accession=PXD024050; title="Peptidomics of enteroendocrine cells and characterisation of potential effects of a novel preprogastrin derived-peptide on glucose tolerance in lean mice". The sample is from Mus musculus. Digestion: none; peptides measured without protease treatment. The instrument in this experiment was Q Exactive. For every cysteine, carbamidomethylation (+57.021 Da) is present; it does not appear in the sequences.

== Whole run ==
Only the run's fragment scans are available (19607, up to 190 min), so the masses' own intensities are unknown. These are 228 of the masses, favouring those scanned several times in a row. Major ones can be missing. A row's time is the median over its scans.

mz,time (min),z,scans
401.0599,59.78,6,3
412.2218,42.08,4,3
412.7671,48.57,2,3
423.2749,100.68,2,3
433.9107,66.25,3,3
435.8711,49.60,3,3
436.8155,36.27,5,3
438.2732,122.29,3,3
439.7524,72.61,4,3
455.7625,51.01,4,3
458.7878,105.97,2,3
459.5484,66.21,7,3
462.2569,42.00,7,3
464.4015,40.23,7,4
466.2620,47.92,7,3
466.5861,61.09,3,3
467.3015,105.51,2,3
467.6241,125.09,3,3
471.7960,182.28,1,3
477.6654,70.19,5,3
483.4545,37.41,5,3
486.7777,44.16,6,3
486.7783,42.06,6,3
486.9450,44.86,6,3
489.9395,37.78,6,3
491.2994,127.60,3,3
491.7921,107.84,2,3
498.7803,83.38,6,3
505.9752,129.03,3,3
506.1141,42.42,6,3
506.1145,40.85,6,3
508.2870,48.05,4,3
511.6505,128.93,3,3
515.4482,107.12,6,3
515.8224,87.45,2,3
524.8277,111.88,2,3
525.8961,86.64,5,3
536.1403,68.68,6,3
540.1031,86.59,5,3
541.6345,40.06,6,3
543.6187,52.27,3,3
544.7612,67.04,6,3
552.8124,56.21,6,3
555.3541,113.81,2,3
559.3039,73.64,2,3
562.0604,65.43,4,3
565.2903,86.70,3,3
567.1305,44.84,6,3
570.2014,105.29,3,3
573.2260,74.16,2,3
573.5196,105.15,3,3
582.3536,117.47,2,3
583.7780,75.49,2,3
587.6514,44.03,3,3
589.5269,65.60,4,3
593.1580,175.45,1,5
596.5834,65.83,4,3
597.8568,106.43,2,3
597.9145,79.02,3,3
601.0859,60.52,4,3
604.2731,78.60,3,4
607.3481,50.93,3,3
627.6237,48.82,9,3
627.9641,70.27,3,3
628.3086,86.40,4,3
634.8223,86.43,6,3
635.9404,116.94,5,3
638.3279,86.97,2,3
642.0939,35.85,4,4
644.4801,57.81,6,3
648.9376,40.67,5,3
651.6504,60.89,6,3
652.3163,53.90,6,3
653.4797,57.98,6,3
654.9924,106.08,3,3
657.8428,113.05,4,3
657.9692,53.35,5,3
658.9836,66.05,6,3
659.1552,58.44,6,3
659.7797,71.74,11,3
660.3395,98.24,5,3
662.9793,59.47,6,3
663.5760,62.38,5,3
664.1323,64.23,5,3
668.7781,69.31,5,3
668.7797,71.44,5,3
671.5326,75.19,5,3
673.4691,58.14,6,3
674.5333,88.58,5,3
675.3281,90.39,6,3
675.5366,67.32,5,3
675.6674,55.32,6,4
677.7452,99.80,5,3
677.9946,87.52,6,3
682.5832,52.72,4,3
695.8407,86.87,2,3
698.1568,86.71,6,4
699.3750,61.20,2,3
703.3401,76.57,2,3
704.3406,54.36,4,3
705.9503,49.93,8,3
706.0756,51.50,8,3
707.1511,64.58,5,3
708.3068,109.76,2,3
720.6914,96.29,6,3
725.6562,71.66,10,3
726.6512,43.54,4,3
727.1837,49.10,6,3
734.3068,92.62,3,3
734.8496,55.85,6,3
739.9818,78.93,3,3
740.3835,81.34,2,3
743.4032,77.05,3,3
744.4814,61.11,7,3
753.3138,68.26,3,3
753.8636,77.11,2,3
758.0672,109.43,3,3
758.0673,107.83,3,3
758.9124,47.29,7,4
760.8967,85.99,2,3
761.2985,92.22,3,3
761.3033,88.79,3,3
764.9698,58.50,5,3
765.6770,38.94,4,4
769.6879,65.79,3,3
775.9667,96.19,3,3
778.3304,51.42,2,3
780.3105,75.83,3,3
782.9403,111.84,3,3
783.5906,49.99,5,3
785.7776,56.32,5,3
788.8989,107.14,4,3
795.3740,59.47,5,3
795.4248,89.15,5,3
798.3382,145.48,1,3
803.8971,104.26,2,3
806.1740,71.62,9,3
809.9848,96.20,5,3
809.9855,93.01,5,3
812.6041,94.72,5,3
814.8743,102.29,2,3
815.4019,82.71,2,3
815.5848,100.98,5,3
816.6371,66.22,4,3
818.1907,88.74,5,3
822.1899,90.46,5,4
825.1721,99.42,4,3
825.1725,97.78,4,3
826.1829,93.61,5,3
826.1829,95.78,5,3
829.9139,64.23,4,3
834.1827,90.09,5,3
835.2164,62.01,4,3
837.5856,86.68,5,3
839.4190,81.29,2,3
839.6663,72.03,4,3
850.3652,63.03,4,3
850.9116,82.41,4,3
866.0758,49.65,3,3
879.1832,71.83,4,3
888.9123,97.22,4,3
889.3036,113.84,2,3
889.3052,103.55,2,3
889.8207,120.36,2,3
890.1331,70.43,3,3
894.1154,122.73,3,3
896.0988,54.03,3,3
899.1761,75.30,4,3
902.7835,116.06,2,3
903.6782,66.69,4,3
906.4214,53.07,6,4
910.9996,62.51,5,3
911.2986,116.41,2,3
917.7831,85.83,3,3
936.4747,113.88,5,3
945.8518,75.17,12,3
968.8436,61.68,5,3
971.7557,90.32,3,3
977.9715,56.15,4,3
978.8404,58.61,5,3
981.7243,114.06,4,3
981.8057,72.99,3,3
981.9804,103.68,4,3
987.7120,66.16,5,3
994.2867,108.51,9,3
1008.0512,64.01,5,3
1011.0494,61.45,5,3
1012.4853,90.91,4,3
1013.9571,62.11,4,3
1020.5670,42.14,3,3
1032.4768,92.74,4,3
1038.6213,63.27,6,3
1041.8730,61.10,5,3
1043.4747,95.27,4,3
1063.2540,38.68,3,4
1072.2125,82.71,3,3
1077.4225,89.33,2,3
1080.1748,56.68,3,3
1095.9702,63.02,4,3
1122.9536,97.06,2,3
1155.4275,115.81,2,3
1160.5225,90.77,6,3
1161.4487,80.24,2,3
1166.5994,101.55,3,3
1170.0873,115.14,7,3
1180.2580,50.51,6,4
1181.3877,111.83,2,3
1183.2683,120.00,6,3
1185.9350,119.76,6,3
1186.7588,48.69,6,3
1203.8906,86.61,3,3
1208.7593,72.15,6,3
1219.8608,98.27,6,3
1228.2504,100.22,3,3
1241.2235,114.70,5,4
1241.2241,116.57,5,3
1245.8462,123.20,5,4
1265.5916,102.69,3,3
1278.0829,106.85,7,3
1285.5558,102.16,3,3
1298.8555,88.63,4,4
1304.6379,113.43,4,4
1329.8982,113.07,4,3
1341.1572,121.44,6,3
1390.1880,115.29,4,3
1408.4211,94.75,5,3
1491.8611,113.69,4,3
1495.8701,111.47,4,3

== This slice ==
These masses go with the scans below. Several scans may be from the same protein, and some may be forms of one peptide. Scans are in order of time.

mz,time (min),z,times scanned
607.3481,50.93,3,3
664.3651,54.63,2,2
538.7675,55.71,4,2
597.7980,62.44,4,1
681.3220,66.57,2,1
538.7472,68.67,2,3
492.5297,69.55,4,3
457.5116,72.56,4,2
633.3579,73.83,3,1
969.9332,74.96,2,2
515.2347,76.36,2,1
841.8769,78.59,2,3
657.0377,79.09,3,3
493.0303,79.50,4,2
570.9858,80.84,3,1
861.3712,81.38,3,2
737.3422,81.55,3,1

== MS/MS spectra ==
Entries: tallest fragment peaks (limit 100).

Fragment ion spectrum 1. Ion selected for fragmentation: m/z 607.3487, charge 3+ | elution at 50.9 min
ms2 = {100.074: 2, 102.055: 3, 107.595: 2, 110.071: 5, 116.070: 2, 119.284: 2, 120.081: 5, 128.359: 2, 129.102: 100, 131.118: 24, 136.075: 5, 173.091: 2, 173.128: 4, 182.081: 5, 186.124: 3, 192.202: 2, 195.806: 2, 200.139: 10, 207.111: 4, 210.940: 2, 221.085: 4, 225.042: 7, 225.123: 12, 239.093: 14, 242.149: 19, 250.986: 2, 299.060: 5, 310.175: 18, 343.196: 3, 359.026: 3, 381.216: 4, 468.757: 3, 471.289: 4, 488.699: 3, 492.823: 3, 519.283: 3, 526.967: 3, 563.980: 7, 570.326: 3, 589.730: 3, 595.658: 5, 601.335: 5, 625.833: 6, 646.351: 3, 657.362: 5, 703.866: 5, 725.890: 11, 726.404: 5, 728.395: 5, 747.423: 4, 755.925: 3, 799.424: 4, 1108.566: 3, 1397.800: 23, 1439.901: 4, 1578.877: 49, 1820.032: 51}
Peak labels:
1578.877 y15
242.149 b2
310.175 y2
225.123 b2-17
725.890 y14^2+
625.833 y12^2+
136.075 Imm-Y
601.335 prec-18^3+
182.081 y1
747.423 b15-17^2+
381.216 y3
526.967 y15^3+
519.283 y9^2+
755.925 b15^2+
102.055 Imm-E
468.757 y8^2+
343.196 int. SLAA
Proposed peptide: LQKSLAAATGKQELAKY, 0.99

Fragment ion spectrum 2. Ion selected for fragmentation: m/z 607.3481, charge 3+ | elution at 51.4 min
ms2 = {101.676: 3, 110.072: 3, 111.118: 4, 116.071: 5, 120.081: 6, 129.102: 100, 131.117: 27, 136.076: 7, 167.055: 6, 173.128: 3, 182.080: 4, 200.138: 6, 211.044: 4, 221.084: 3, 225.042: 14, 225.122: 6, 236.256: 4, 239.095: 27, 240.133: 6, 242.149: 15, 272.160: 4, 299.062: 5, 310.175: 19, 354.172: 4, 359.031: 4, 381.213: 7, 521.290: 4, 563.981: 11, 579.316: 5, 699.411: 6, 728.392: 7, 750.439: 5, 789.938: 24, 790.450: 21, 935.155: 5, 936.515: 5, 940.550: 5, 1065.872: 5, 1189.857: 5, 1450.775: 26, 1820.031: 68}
Same precursor as scan 1. Recurring here: scan 1's b2, y1, y2 and y3.
Peak labels:
1820.031 prec
1450.775 y14
789.938 y15^2+
310.175 y2
242.149 b2
381.213 y3
136.076 Imm-Y
225.122 b2-17
936.515 y8
272.160 int. SLA
182.080 y1
Proposed peptide: LQKSLAAATGKQELAKY, 0.90

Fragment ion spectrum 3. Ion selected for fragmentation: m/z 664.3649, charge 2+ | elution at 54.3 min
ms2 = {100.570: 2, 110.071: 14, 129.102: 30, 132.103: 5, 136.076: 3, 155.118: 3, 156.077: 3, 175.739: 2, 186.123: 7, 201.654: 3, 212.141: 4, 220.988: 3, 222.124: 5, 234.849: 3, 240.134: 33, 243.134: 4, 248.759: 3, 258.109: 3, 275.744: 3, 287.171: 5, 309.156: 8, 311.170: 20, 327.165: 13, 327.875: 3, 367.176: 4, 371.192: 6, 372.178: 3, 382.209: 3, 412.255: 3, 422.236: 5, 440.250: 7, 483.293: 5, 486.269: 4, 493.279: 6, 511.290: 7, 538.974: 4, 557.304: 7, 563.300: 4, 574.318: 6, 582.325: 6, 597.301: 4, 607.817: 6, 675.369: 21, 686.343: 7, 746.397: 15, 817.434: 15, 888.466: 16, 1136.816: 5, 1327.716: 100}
Peak labels:
1327.716 prec
240.134 b2
675.369 y6
888.466 y9
746.397 y7
817.434 y8
327.165 b3
309.156 b3-18
511.290 b5
440.250 b4
557.304 y5-17
186.123 int. GK
371.192 y3-18
582.325 b6
574.318 y5
493.279 b5-18
132.103 y1
422.236 b4-18
483.293 a5
222.124 b2-18
287.171 int. TGK
243.134 y2-18
212.141 a2
412.255 a4
258.109 int. QE
372.178 y3-17
Proposed peptide: (pyro)-QKSLAAATGKQEL, 0.99

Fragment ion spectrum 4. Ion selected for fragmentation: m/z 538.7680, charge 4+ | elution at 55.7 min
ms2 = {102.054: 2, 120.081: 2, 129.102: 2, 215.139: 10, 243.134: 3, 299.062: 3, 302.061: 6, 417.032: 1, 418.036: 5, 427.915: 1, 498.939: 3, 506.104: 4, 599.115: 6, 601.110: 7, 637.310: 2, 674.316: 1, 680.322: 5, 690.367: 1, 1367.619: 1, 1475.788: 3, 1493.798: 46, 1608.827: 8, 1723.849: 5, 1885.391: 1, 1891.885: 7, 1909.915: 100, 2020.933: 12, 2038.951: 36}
Peak labels:
1909.915 y16
1493.798 y12
2038.951 y17
2020.933 y17-18
215.139 a2
1608.827 y13
1891.885 y16-18
1723.849 y14
680.322 y17^3+
1475.788 y12-18
243.134 b2
120.081 Imm-F
637.310 y16^3+
102.054 Imm-E
427.915 y10^3+
690.367 y11-17^2+
Proposed peptide: LEGEDDPDRSMKLSFRTR, 0.90

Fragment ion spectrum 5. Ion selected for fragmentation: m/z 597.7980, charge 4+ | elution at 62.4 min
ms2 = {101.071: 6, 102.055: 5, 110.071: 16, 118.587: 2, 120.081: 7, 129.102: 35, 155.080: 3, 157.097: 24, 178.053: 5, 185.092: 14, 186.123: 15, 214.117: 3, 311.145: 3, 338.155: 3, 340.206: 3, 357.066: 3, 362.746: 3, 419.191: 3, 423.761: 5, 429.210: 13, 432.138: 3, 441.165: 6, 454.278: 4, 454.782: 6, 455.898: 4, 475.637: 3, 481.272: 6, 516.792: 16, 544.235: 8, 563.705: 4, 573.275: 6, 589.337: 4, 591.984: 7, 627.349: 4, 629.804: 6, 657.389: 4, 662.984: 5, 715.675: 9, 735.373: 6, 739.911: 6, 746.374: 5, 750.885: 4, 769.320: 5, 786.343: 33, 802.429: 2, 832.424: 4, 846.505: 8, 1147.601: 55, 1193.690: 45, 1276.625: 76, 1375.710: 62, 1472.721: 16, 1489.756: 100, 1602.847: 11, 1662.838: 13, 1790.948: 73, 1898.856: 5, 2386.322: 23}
Peak labels:
1489.756 y13
1276.625 y11
1375.710 y12
1147.601 y10
786.343 b7
157.097 a2
1472.721 y13-17
516.792 y9^2+
186.123 int. NV-28
185.092 b2
429.210 b4
1602.847 y14
846.505 y7
544.235 b5
120.081 Imm-F
735.373 y19^3+
481.272 y8^2+
101.071 Imm-Q
769.320 b7-17
423.761 y7^2+
102.055 Imm-E
214.117 int. NV
Proposed peptide: SPPFDNQLNVEDADSTKNRKL, 0.99

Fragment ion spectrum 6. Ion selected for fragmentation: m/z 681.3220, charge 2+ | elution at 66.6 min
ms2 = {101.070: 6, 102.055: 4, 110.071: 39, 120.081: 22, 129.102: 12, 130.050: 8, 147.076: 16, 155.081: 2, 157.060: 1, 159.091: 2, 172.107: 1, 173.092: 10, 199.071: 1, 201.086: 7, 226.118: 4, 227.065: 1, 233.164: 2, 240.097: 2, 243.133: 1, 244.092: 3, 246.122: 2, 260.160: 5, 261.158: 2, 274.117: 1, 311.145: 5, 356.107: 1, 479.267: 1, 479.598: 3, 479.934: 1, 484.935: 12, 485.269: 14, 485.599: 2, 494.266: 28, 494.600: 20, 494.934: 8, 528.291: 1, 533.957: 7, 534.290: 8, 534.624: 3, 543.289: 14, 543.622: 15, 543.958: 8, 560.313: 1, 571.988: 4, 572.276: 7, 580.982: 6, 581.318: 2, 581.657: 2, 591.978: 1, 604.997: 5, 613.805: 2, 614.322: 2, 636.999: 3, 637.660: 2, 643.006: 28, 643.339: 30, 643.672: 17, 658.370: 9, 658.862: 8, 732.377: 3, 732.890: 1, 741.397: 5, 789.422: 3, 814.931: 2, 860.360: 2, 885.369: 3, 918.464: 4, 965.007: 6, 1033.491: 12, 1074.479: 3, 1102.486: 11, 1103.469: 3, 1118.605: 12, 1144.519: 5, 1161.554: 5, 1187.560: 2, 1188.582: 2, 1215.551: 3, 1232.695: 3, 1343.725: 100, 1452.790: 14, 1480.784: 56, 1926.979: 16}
Peak labels:
147.076 y1
485.269 y4-17
1033.491 y8
1102.486 b9
173.092 a2
130.050 y1-17
201.086 b2
572.276 y9-18^2+
101.070 Imm-Q
260.160 y2
1144.519 y9-17
1161.554 y9
102.055 Imm-E
918.464 y7
1215.551 b10
789.422 y6
1074.479 a9
860.360 b7
243.133 y2-17
Proposed peptide: AEQDEMRLELQ, 0.98

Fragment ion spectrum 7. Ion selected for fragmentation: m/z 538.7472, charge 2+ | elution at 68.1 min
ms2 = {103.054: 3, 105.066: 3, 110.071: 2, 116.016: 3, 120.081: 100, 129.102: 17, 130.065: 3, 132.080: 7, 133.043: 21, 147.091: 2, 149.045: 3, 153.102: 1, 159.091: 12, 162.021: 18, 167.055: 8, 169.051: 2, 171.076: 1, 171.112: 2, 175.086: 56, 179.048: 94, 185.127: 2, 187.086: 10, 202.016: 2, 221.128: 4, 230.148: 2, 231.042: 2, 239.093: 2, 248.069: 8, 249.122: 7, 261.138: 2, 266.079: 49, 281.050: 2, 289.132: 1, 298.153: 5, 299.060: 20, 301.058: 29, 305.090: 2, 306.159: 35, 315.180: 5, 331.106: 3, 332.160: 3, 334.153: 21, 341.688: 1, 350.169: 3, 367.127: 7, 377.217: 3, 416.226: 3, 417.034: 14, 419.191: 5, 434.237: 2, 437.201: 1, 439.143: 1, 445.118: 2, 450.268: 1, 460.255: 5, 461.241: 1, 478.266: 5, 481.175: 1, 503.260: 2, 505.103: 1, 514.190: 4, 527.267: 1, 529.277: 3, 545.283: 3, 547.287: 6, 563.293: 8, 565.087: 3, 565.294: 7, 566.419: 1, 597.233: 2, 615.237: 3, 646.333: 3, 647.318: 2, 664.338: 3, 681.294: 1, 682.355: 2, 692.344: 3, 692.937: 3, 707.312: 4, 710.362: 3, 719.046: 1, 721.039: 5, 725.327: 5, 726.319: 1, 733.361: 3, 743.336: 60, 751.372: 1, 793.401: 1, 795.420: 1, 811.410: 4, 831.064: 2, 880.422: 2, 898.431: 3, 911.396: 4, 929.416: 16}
Peak labels:
120.081 Imm-F
179.048 y1
743.336 y6
266.079 y2
306.159 a2
334.153 b2
133.043 Imm-C(cam)
929.416 y7
159.091 Imm-W
563.293 b4
248.069 y2-18
367.127 y3
249.122 int. TF
725.327 y6-18
315.180 int. WK
478.266 int. KTFT
221.128 int. TF-28
811.410 b6
911.396 y7-18
514.190 y4
332.160 int. TFT-18
350.169 int. TFT
615.237 y5
416.226 int. WKT
377.217 int. KTF
545.283 b4-18
692.344 b5-18
710.362 b5
597.233 y5-18
880.422 b7-18
230.148 int. KT
793.401 b6-18
437.201 int. TFTS
Proposed peptide: FWKTFTSC, 0.98

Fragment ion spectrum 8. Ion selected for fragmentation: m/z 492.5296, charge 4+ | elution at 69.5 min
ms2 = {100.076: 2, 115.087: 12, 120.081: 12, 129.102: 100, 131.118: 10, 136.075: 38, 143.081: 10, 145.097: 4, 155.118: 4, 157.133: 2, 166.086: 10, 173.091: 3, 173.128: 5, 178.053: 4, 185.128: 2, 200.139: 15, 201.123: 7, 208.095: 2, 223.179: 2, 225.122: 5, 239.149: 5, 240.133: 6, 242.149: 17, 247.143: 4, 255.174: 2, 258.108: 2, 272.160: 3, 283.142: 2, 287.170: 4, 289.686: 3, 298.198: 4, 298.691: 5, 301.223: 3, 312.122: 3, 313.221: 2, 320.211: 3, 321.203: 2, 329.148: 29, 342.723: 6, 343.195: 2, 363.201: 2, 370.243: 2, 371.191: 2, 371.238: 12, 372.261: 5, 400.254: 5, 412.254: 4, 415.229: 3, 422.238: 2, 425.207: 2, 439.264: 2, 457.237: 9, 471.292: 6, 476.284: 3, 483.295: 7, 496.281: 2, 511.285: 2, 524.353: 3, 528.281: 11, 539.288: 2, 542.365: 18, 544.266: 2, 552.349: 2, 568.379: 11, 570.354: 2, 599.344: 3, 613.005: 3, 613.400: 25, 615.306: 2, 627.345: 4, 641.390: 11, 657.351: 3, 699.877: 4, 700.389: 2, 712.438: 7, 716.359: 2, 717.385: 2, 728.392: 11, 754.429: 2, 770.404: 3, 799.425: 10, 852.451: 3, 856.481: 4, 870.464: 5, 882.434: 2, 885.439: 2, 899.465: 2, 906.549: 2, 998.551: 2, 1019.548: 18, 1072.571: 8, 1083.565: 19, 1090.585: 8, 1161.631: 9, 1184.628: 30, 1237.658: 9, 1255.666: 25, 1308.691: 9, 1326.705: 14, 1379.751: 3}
Relative to scan 1, the neutral mass is about 147.07 Da heavier. Recurring here: that scan's b2. Moved by the same mass, divided by the ion's charge: scan 1's y1 to 329.148 (y2 here), y2 to 457.237 (y3 here), y3 to 528.281 (y4 here), y14^2+ to 799.425 (y15^2+ here).
Peak labels:
136.075 Imm-Y
1184.628 y10
329.148 y2
613.400 a6
1255.666 y11
1083.565 y9
542.365 a5
242.149 b2
1326.705 y12
120.081 Imm-F
641.390 b6
528.281 y4
166.086 y1
799.425 y15^2+
457.237 y3
1237.658 y11-18
1308.691 y12-18
712.438 b7
400.254 int. KSLA
225.122 b2-17
287.170 int. TGK
415.229 int. TGKQ
272.160 int. SLA
599.344 b12^2+
770.404 y6
1379.751 y13-18
476.284 int. LAKY
321.203 b6^2+
371.191 int. QEL
439.264 b4-18
570.354 b5
343.195 int. SLAA
363.201 int. AKY
313.221 int. LAK
552.349 b5-18
370.243 b3
Proposed peptide: LQKSLAAATGKQELAKYF, 0.99

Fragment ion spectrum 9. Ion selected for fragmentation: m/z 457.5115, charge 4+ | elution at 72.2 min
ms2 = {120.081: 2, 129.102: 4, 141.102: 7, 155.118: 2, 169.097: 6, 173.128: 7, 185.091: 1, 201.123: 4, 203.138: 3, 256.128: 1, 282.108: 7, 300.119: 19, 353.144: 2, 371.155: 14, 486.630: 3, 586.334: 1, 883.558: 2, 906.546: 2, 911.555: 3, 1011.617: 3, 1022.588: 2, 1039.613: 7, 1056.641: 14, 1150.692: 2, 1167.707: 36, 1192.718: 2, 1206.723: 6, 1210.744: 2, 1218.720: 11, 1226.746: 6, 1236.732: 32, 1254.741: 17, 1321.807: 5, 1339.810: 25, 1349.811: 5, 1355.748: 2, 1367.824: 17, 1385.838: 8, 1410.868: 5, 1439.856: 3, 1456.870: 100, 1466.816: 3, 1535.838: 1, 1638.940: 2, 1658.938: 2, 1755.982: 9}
Peak labels:
1456.870 y12
300.119 int. PSD
371.155 b4
1755.982 y15
282.108 int. PSD-18
141.102 a2
169.097 b2
201.123 y4-17^2+
203.138 y2
1439.856 y12-17
353.144 b4-18
1658.938 y14
120.081 Imm-F
256.128 b3
Proposed peptide: APSDPRLRQFLQKSLA, 0.90

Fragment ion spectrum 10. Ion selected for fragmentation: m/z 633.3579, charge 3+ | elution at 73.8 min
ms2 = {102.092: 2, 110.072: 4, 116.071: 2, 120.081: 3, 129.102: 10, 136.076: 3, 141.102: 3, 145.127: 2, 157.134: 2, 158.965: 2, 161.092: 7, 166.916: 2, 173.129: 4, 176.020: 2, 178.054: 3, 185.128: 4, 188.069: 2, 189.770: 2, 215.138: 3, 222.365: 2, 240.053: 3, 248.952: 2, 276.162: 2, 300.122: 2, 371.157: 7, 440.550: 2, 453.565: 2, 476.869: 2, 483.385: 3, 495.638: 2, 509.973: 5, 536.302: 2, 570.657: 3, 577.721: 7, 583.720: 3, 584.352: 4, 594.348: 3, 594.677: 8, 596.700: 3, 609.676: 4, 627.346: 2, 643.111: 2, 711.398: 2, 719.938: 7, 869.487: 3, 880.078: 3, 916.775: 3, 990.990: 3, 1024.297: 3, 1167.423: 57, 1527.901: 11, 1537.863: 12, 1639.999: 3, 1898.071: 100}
Peak labels:
1898.071 prec
1537.863 b13
1527.901 y13
371.157 b4
161.092 y2
609.676 y16^3+
869.487 b15^2+
120.081 Imm-F
141.102 a2
627.346 prec-18^3+
Proposed peptide: APSDPRLRQFLQKSLAA, 0.60

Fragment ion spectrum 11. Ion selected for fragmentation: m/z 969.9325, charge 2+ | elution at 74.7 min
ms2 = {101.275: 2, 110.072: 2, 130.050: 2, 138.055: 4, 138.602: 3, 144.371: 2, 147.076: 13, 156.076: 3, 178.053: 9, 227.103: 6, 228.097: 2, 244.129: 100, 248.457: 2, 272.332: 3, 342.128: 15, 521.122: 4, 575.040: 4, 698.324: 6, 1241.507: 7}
Peak labels:
244.129 y2
342.128 int. PED
147.076 y1
1241.507 b11
698.324 y6
227.103 b2
130.050 y1-17
Proposed peptide: EPNQTENDALEPEDLPQ, 0.90

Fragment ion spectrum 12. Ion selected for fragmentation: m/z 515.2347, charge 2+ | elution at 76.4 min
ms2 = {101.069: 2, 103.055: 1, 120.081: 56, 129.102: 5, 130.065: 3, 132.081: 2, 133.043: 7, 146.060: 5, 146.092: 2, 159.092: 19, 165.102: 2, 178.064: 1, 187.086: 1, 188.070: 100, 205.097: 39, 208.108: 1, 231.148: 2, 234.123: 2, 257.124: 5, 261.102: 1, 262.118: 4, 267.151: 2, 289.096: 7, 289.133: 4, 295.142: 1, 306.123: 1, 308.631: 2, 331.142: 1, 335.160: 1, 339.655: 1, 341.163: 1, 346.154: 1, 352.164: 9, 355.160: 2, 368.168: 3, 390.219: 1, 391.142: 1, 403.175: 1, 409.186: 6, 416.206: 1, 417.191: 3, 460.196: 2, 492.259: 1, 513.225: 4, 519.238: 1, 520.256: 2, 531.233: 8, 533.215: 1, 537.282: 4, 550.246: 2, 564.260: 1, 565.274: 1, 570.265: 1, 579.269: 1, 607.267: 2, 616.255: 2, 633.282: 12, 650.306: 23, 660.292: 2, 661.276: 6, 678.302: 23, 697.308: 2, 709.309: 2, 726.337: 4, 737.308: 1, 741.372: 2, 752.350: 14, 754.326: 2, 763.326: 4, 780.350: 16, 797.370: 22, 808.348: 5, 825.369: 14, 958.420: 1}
Peak labels:
120.081 Imm-F
205.097 y1
678.302 b6
650.306 a6
797.370 a7
159.092 Imm-W
825.369 b7
352.164 y2
531.233 b5
133.043 Imm-C(cam)
289.096 b3
661.276 b6-17
409.186 int. NFF
808.348 b7-17
289.133 int. CK
537.282 int. KNFF
262.118 int. NF
513.225 b5-18
417.191 b4
660.292 b6-18
267.151 int. FF-28
741.372 y5
550.246 int. CKNF
234.123 int. NF-28
460.196 int. GCKN
261.102 a3
187.086 y1-18
403.175 int. CKN
346.154 int. GCK
295.142 int. FF
339.655 b6^2+
958.420 y7
331.142 b6-17^2+
Proposed peptide: AGCKNFFW, 0.90

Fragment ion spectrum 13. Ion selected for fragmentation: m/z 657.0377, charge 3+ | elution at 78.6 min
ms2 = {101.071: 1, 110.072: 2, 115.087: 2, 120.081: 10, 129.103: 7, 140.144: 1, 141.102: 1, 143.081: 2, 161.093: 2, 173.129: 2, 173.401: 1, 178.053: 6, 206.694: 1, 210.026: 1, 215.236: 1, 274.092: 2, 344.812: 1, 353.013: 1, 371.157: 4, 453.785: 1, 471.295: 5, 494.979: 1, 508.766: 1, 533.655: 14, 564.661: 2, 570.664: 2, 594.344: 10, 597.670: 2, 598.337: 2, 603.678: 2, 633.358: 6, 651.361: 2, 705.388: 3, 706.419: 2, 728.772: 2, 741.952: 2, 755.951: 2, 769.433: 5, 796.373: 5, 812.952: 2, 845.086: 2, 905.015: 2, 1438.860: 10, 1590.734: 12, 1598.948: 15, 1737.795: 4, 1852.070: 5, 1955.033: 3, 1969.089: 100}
Peak labels:
1598.948 y14
120.081 Imm-F
633.358 y17^3+
769.433 b13^2+
371.157 b4
705.388 b12^2+
905.015 b16^2+
161.093 y2
143.081 y2-18
812.952 b14^2+
651.361 prec-17^3+
141.102 a2
101.071 Imm-Q
Proposed peptide: APSDPRLRQFLQKSLAAA, 0.90

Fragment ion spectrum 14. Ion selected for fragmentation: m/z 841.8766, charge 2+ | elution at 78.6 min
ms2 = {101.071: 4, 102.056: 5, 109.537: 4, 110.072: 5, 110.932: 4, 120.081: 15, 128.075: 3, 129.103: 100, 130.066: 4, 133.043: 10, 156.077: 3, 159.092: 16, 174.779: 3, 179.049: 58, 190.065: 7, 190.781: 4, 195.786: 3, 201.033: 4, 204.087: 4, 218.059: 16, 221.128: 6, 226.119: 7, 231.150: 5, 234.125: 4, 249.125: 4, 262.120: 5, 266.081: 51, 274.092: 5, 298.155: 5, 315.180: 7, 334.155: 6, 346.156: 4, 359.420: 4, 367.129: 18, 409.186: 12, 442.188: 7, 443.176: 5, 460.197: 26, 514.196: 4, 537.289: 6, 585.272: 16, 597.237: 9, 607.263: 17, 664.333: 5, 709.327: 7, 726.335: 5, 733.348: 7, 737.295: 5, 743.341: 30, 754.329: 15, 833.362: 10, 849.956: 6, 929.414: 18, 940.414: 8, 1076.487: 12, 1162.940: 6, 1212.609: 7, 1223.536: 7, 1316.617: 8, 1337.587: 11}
Relative to scan 7, this peptide measures about 606.26 Da heavier. The peaks in common include that scan's y1, y2, y3, y4, y6 and y7. Moved by the same mass: scan 7's b2 to 940.414 (b7 here), b5 to 1316.617 (b10 here).
Peak labels:
179.049 y1
266.081 y2
743.341 y6
460.197 b4
367.129 y3
929.414 y7
607.263 b5
159.092 Imm-W
218.059 b2
585.272 b9^2+
120.081 Imm-F
754.329 b6
409.186 int. NFF
1076.487 y8
1337.587 y10
133.043 Imm-C(cam)
833.362 prec-17^2+
597.237 y5-18
1316.617 b10
940.414 b7
709.327 b11^2+
733.348 y11^2+
442.188 b4-18
1223.536 y9
315.180 int. WK
190.065 a2
334.155 int. FW
221.128 int. TF-28
262.120 int. NF
737.295 b6-17
443.176 b4-17
726.335 a6
514.196 y4
346.156 b3
234.125 int. NF-28
249.125 int. TF
Proposed peptide: GCKNFFWKTFTSC, 0.99

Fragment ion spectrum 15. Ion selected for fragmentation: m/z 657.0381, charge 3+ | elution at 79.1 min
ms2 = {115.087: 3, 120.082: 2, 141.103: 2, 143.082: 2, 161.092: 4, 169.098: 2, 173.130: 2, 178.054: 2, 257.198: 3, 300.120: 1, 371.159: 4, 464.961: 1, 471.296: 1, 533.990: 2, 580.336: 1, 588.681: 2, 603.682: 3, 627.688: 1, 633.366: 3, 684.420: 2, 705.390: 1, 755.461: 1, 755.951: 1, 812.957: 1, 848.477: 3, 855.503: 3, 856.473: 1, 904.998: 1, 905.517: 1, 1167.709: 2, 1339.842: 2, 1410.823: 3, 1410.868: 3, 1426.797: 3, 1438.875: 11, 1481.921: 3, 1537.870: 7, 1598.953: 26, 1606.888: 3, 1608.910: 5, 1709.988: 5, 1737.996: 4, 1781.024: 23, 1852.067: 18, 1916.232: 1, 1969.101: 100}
Same precursor as scan 13. Shared peaks include that scan's b4, b12^2+, b14^2+, y2, y14 and y17^3+.
Peak labels:
1969.101 prec
1598.953 y14
1537.870 b13
1709.988 a15
371.159 b4
161.092 y2
1737.996 b15
1606.888 b14-18
848.477 y15-18^2+
633.366 y17^3+
143.082 y2-18
169.098 b2
120.082 Imm-F
141.103 a2
812.957 b14^2+
705.390 b12^2+
300.120 int. PSD
Proposed peptide: APSDPRLRQFLQKSLAAA, 0.90

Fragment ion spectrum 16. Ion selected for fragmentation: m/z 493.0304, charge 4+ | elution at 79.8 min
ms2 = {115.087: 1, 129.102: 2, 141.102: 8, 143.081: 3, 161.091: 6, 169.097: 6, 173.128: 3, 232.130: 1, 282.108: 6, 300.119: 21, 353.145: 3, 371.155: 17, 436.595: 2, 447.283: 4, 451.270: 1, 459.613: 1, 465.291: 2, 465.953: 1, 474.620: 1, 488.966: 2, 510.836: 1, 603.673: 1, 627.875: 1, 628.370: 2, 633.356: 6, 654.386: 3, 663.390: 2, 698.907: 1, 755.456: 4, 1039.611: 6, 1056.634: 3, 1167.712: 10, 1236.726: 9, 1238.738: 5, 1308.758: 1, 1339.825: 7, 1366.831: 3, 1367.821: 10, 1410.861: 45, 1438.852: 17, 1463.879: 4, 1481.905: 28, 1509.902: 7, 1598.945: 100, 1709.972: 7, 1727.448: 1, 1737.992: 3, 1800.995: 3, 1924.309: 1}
Same neutral mass as scan 15, at another charge. The peaks in common include scan 15's b2, b4, y2, y14 and y17^3+.
Peak labels:
1598.945 y14
300.119 int. PSD
371.155 b4
141.102 a2
633.356 y17^3+
161.091 y2
169.097 b2
282.108 int. PSD-18
143.081 y2-18
353.145 b4-18
1800.995 y16
232.130 y3
603.673 b16^3+
Proposed peptide: APSDPRLRQFLQKSLAAA, 0.90

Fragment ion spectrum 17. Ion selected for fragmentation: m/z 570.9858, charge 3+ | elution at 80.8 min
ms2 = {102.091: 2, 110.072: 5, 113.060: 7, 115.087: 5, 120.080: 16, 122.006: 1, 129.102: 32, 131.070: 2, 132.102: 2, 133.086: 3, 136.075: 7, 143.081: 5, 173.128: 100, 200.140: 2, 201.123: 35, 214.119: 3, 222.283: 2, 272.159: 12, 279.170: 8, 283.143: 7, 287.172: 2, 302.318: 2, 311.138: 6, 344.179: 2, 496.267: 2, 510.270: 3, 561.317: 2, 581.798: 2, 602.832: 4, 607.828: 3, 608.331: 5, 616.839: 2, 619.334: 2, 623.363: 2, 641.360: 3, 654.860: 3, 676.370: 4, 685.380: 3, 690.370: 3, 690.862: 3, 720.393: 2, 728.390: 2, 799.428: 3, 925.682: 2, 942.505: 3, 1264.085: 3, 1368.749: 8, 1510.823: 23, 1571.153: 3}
Peak labels:
173.128 a2
201.123 b2
1510.823 y14
120.080 Imm-F
272.159 b3
1368.749 y12
279.170 y2
283.143 int. YF-28
136.075 Imm-Y
311.138 int. YF
143.081 int. AA
115.087 int. AA-28
676.370 y12-17^2+
641.360 y5
510.270 int. AKYF
214.119 int. AAA
720.393 y13^2+
132.102 y1
287.172 int. TGK
561.317 y9-18^2+
200.140 int. AK
Proposed peptide: SLAAATGKQELAKYFL, 0.90

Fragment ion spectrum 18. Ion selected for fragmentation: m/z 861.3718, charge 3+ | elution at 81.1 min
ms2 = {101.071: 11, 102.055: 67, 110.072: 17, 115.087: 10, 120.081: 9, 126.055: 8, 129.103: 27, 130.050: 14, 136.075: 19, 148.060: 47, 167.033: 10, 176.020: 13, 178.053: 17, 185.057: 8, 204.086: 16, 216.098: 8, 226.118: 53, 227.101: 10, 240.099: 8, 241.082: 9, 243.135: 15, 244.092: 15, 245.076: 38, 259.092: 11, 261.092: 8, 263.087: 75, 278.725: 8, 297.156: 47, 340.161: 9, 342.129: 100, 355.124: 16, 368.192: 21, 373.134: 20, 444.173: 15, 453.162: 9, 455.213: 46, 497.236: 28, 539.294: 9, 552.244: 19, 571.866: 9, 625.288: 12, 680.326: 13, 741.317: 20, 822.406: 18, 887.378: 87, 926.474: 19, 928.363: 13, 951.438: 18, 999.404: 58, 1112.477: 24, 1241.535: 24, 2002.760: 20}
Peak labels:
342.129 int. PED
887.378 y8
263.087 y2
102.055 a1
999.404 b9
226.118 int. PQ
297.156 int. PQA
148.060 y1
455.213 int. PEDL
245.076 y2-18
497.236 int. PQAAE
1112.477 b10
1241.535 b11
368.192 int. PQAA
373.134 y3-18
552.244 b5-18
444.173 int. AEQD
244.092 int. EN
243.135 int. LE
130.050 y1-18
680.326 int. PEDLPQ
928.363 b8
101.071 Imm-Q
227.101 b2
340.161 int. PNQ
216.098 int. EN-28
Proposed peptide: EPNQTENDALEPEDLPQAAEQDE, 0.90

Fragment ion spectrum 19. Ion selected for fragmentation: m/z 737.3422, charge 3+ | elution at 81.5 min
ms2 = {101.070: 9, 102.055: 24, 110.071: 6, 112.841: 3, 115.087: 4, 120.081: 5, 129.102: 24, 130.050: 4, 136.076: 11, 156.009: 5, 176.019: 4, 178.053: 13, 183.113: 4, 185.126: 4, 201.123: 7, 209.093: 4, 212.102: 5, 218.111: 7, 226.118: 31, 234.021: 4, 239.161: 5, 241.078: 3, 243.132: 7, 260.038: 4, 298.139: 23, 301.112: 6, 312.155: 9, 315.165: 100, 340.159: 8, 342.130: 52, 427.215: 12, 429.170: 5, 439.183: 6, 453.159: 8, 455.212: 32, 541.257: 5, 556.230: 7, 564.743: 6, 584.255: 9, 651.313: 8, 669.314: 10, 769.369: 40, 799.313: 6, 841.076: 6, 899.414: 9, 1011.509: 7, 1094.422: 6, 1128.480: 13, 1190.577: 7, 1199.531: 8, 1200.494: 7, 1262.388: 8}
Peak labels:
315.165 y3
342.130 int. PED
769.369 y7
455.212 int. PEDL
226.118 int. PQ
102.055 Imm-E
298.139 y3-17
1128.480 b10
427.215 b4
669.314 b6
101.070 Imm-Q
899.414 b8
312.155 b3-18
651.313 b6-18
340.159 int. PNQ
1199.531 b11
243.132 int. LE
218.111 y2
201.123 b2
1011.509 y9
301.112 int. NDA
541.257 b5
212.102 int. PN
185.126 int. AL
183.113 b2-18
Proposed peptide: LSEPNQTENDALEPEDLPQA, 0.99

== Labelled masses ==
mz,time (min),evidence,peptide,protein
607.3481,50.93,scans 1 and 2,LQKSLAAATGKQELAKY,Sst
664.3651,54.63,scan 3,(pyro)-QKSLAAATGKQEL,Sst
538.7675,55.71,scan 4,LEGEDDPDRSMKLSFRTR,Chga
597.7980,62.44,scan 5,SPPFDNQLNVEDADSTKNRKL,Scg3
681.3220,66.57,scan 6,AEQDEMRLELQ,Sst
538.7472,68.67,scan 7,FWKTFTSC,Sst
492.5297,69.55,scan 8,LQKSLAAATGKQELAKYF,Sst
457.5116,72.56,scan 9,APSDPRLRQFLQKSLA,Sst
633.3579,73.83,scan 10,APSDPRLRQFLQKSLAA (uncertain),"Sst, if the peptide is right"
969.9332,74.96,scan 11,EPNQTENDALEPEDLPQ,Sst
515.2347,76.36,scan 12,AGCKNFFW,Sst
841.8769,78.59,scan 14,GCKNFFWKTFTSC,Sst
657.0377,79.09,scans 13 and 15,APSDPRLRQFLQKSLAAA,Sst
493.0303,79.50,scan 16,APSDPRLRQFLQKSLAAA,Sst
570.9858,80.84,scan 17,SLAAATGKQELAKYFL,Sst
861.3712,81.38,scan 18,EPNQTENDALEPEDLPQAAEQDE,Sst
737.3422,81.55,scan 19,LSEPNQTENDALEPEDLPQA,Sst

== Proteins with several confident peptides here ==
- Scans 1, 2, 3, 6, 7, 8, 9, 11, 12, 13, 14, 15, 16, 17, 18 and 19: 13 peptides of Somatostatin (Sst, P60041). These scans cover residues 25-53, 57-87 and 103-116 of its 116 residues. Scan 10 may belong here too.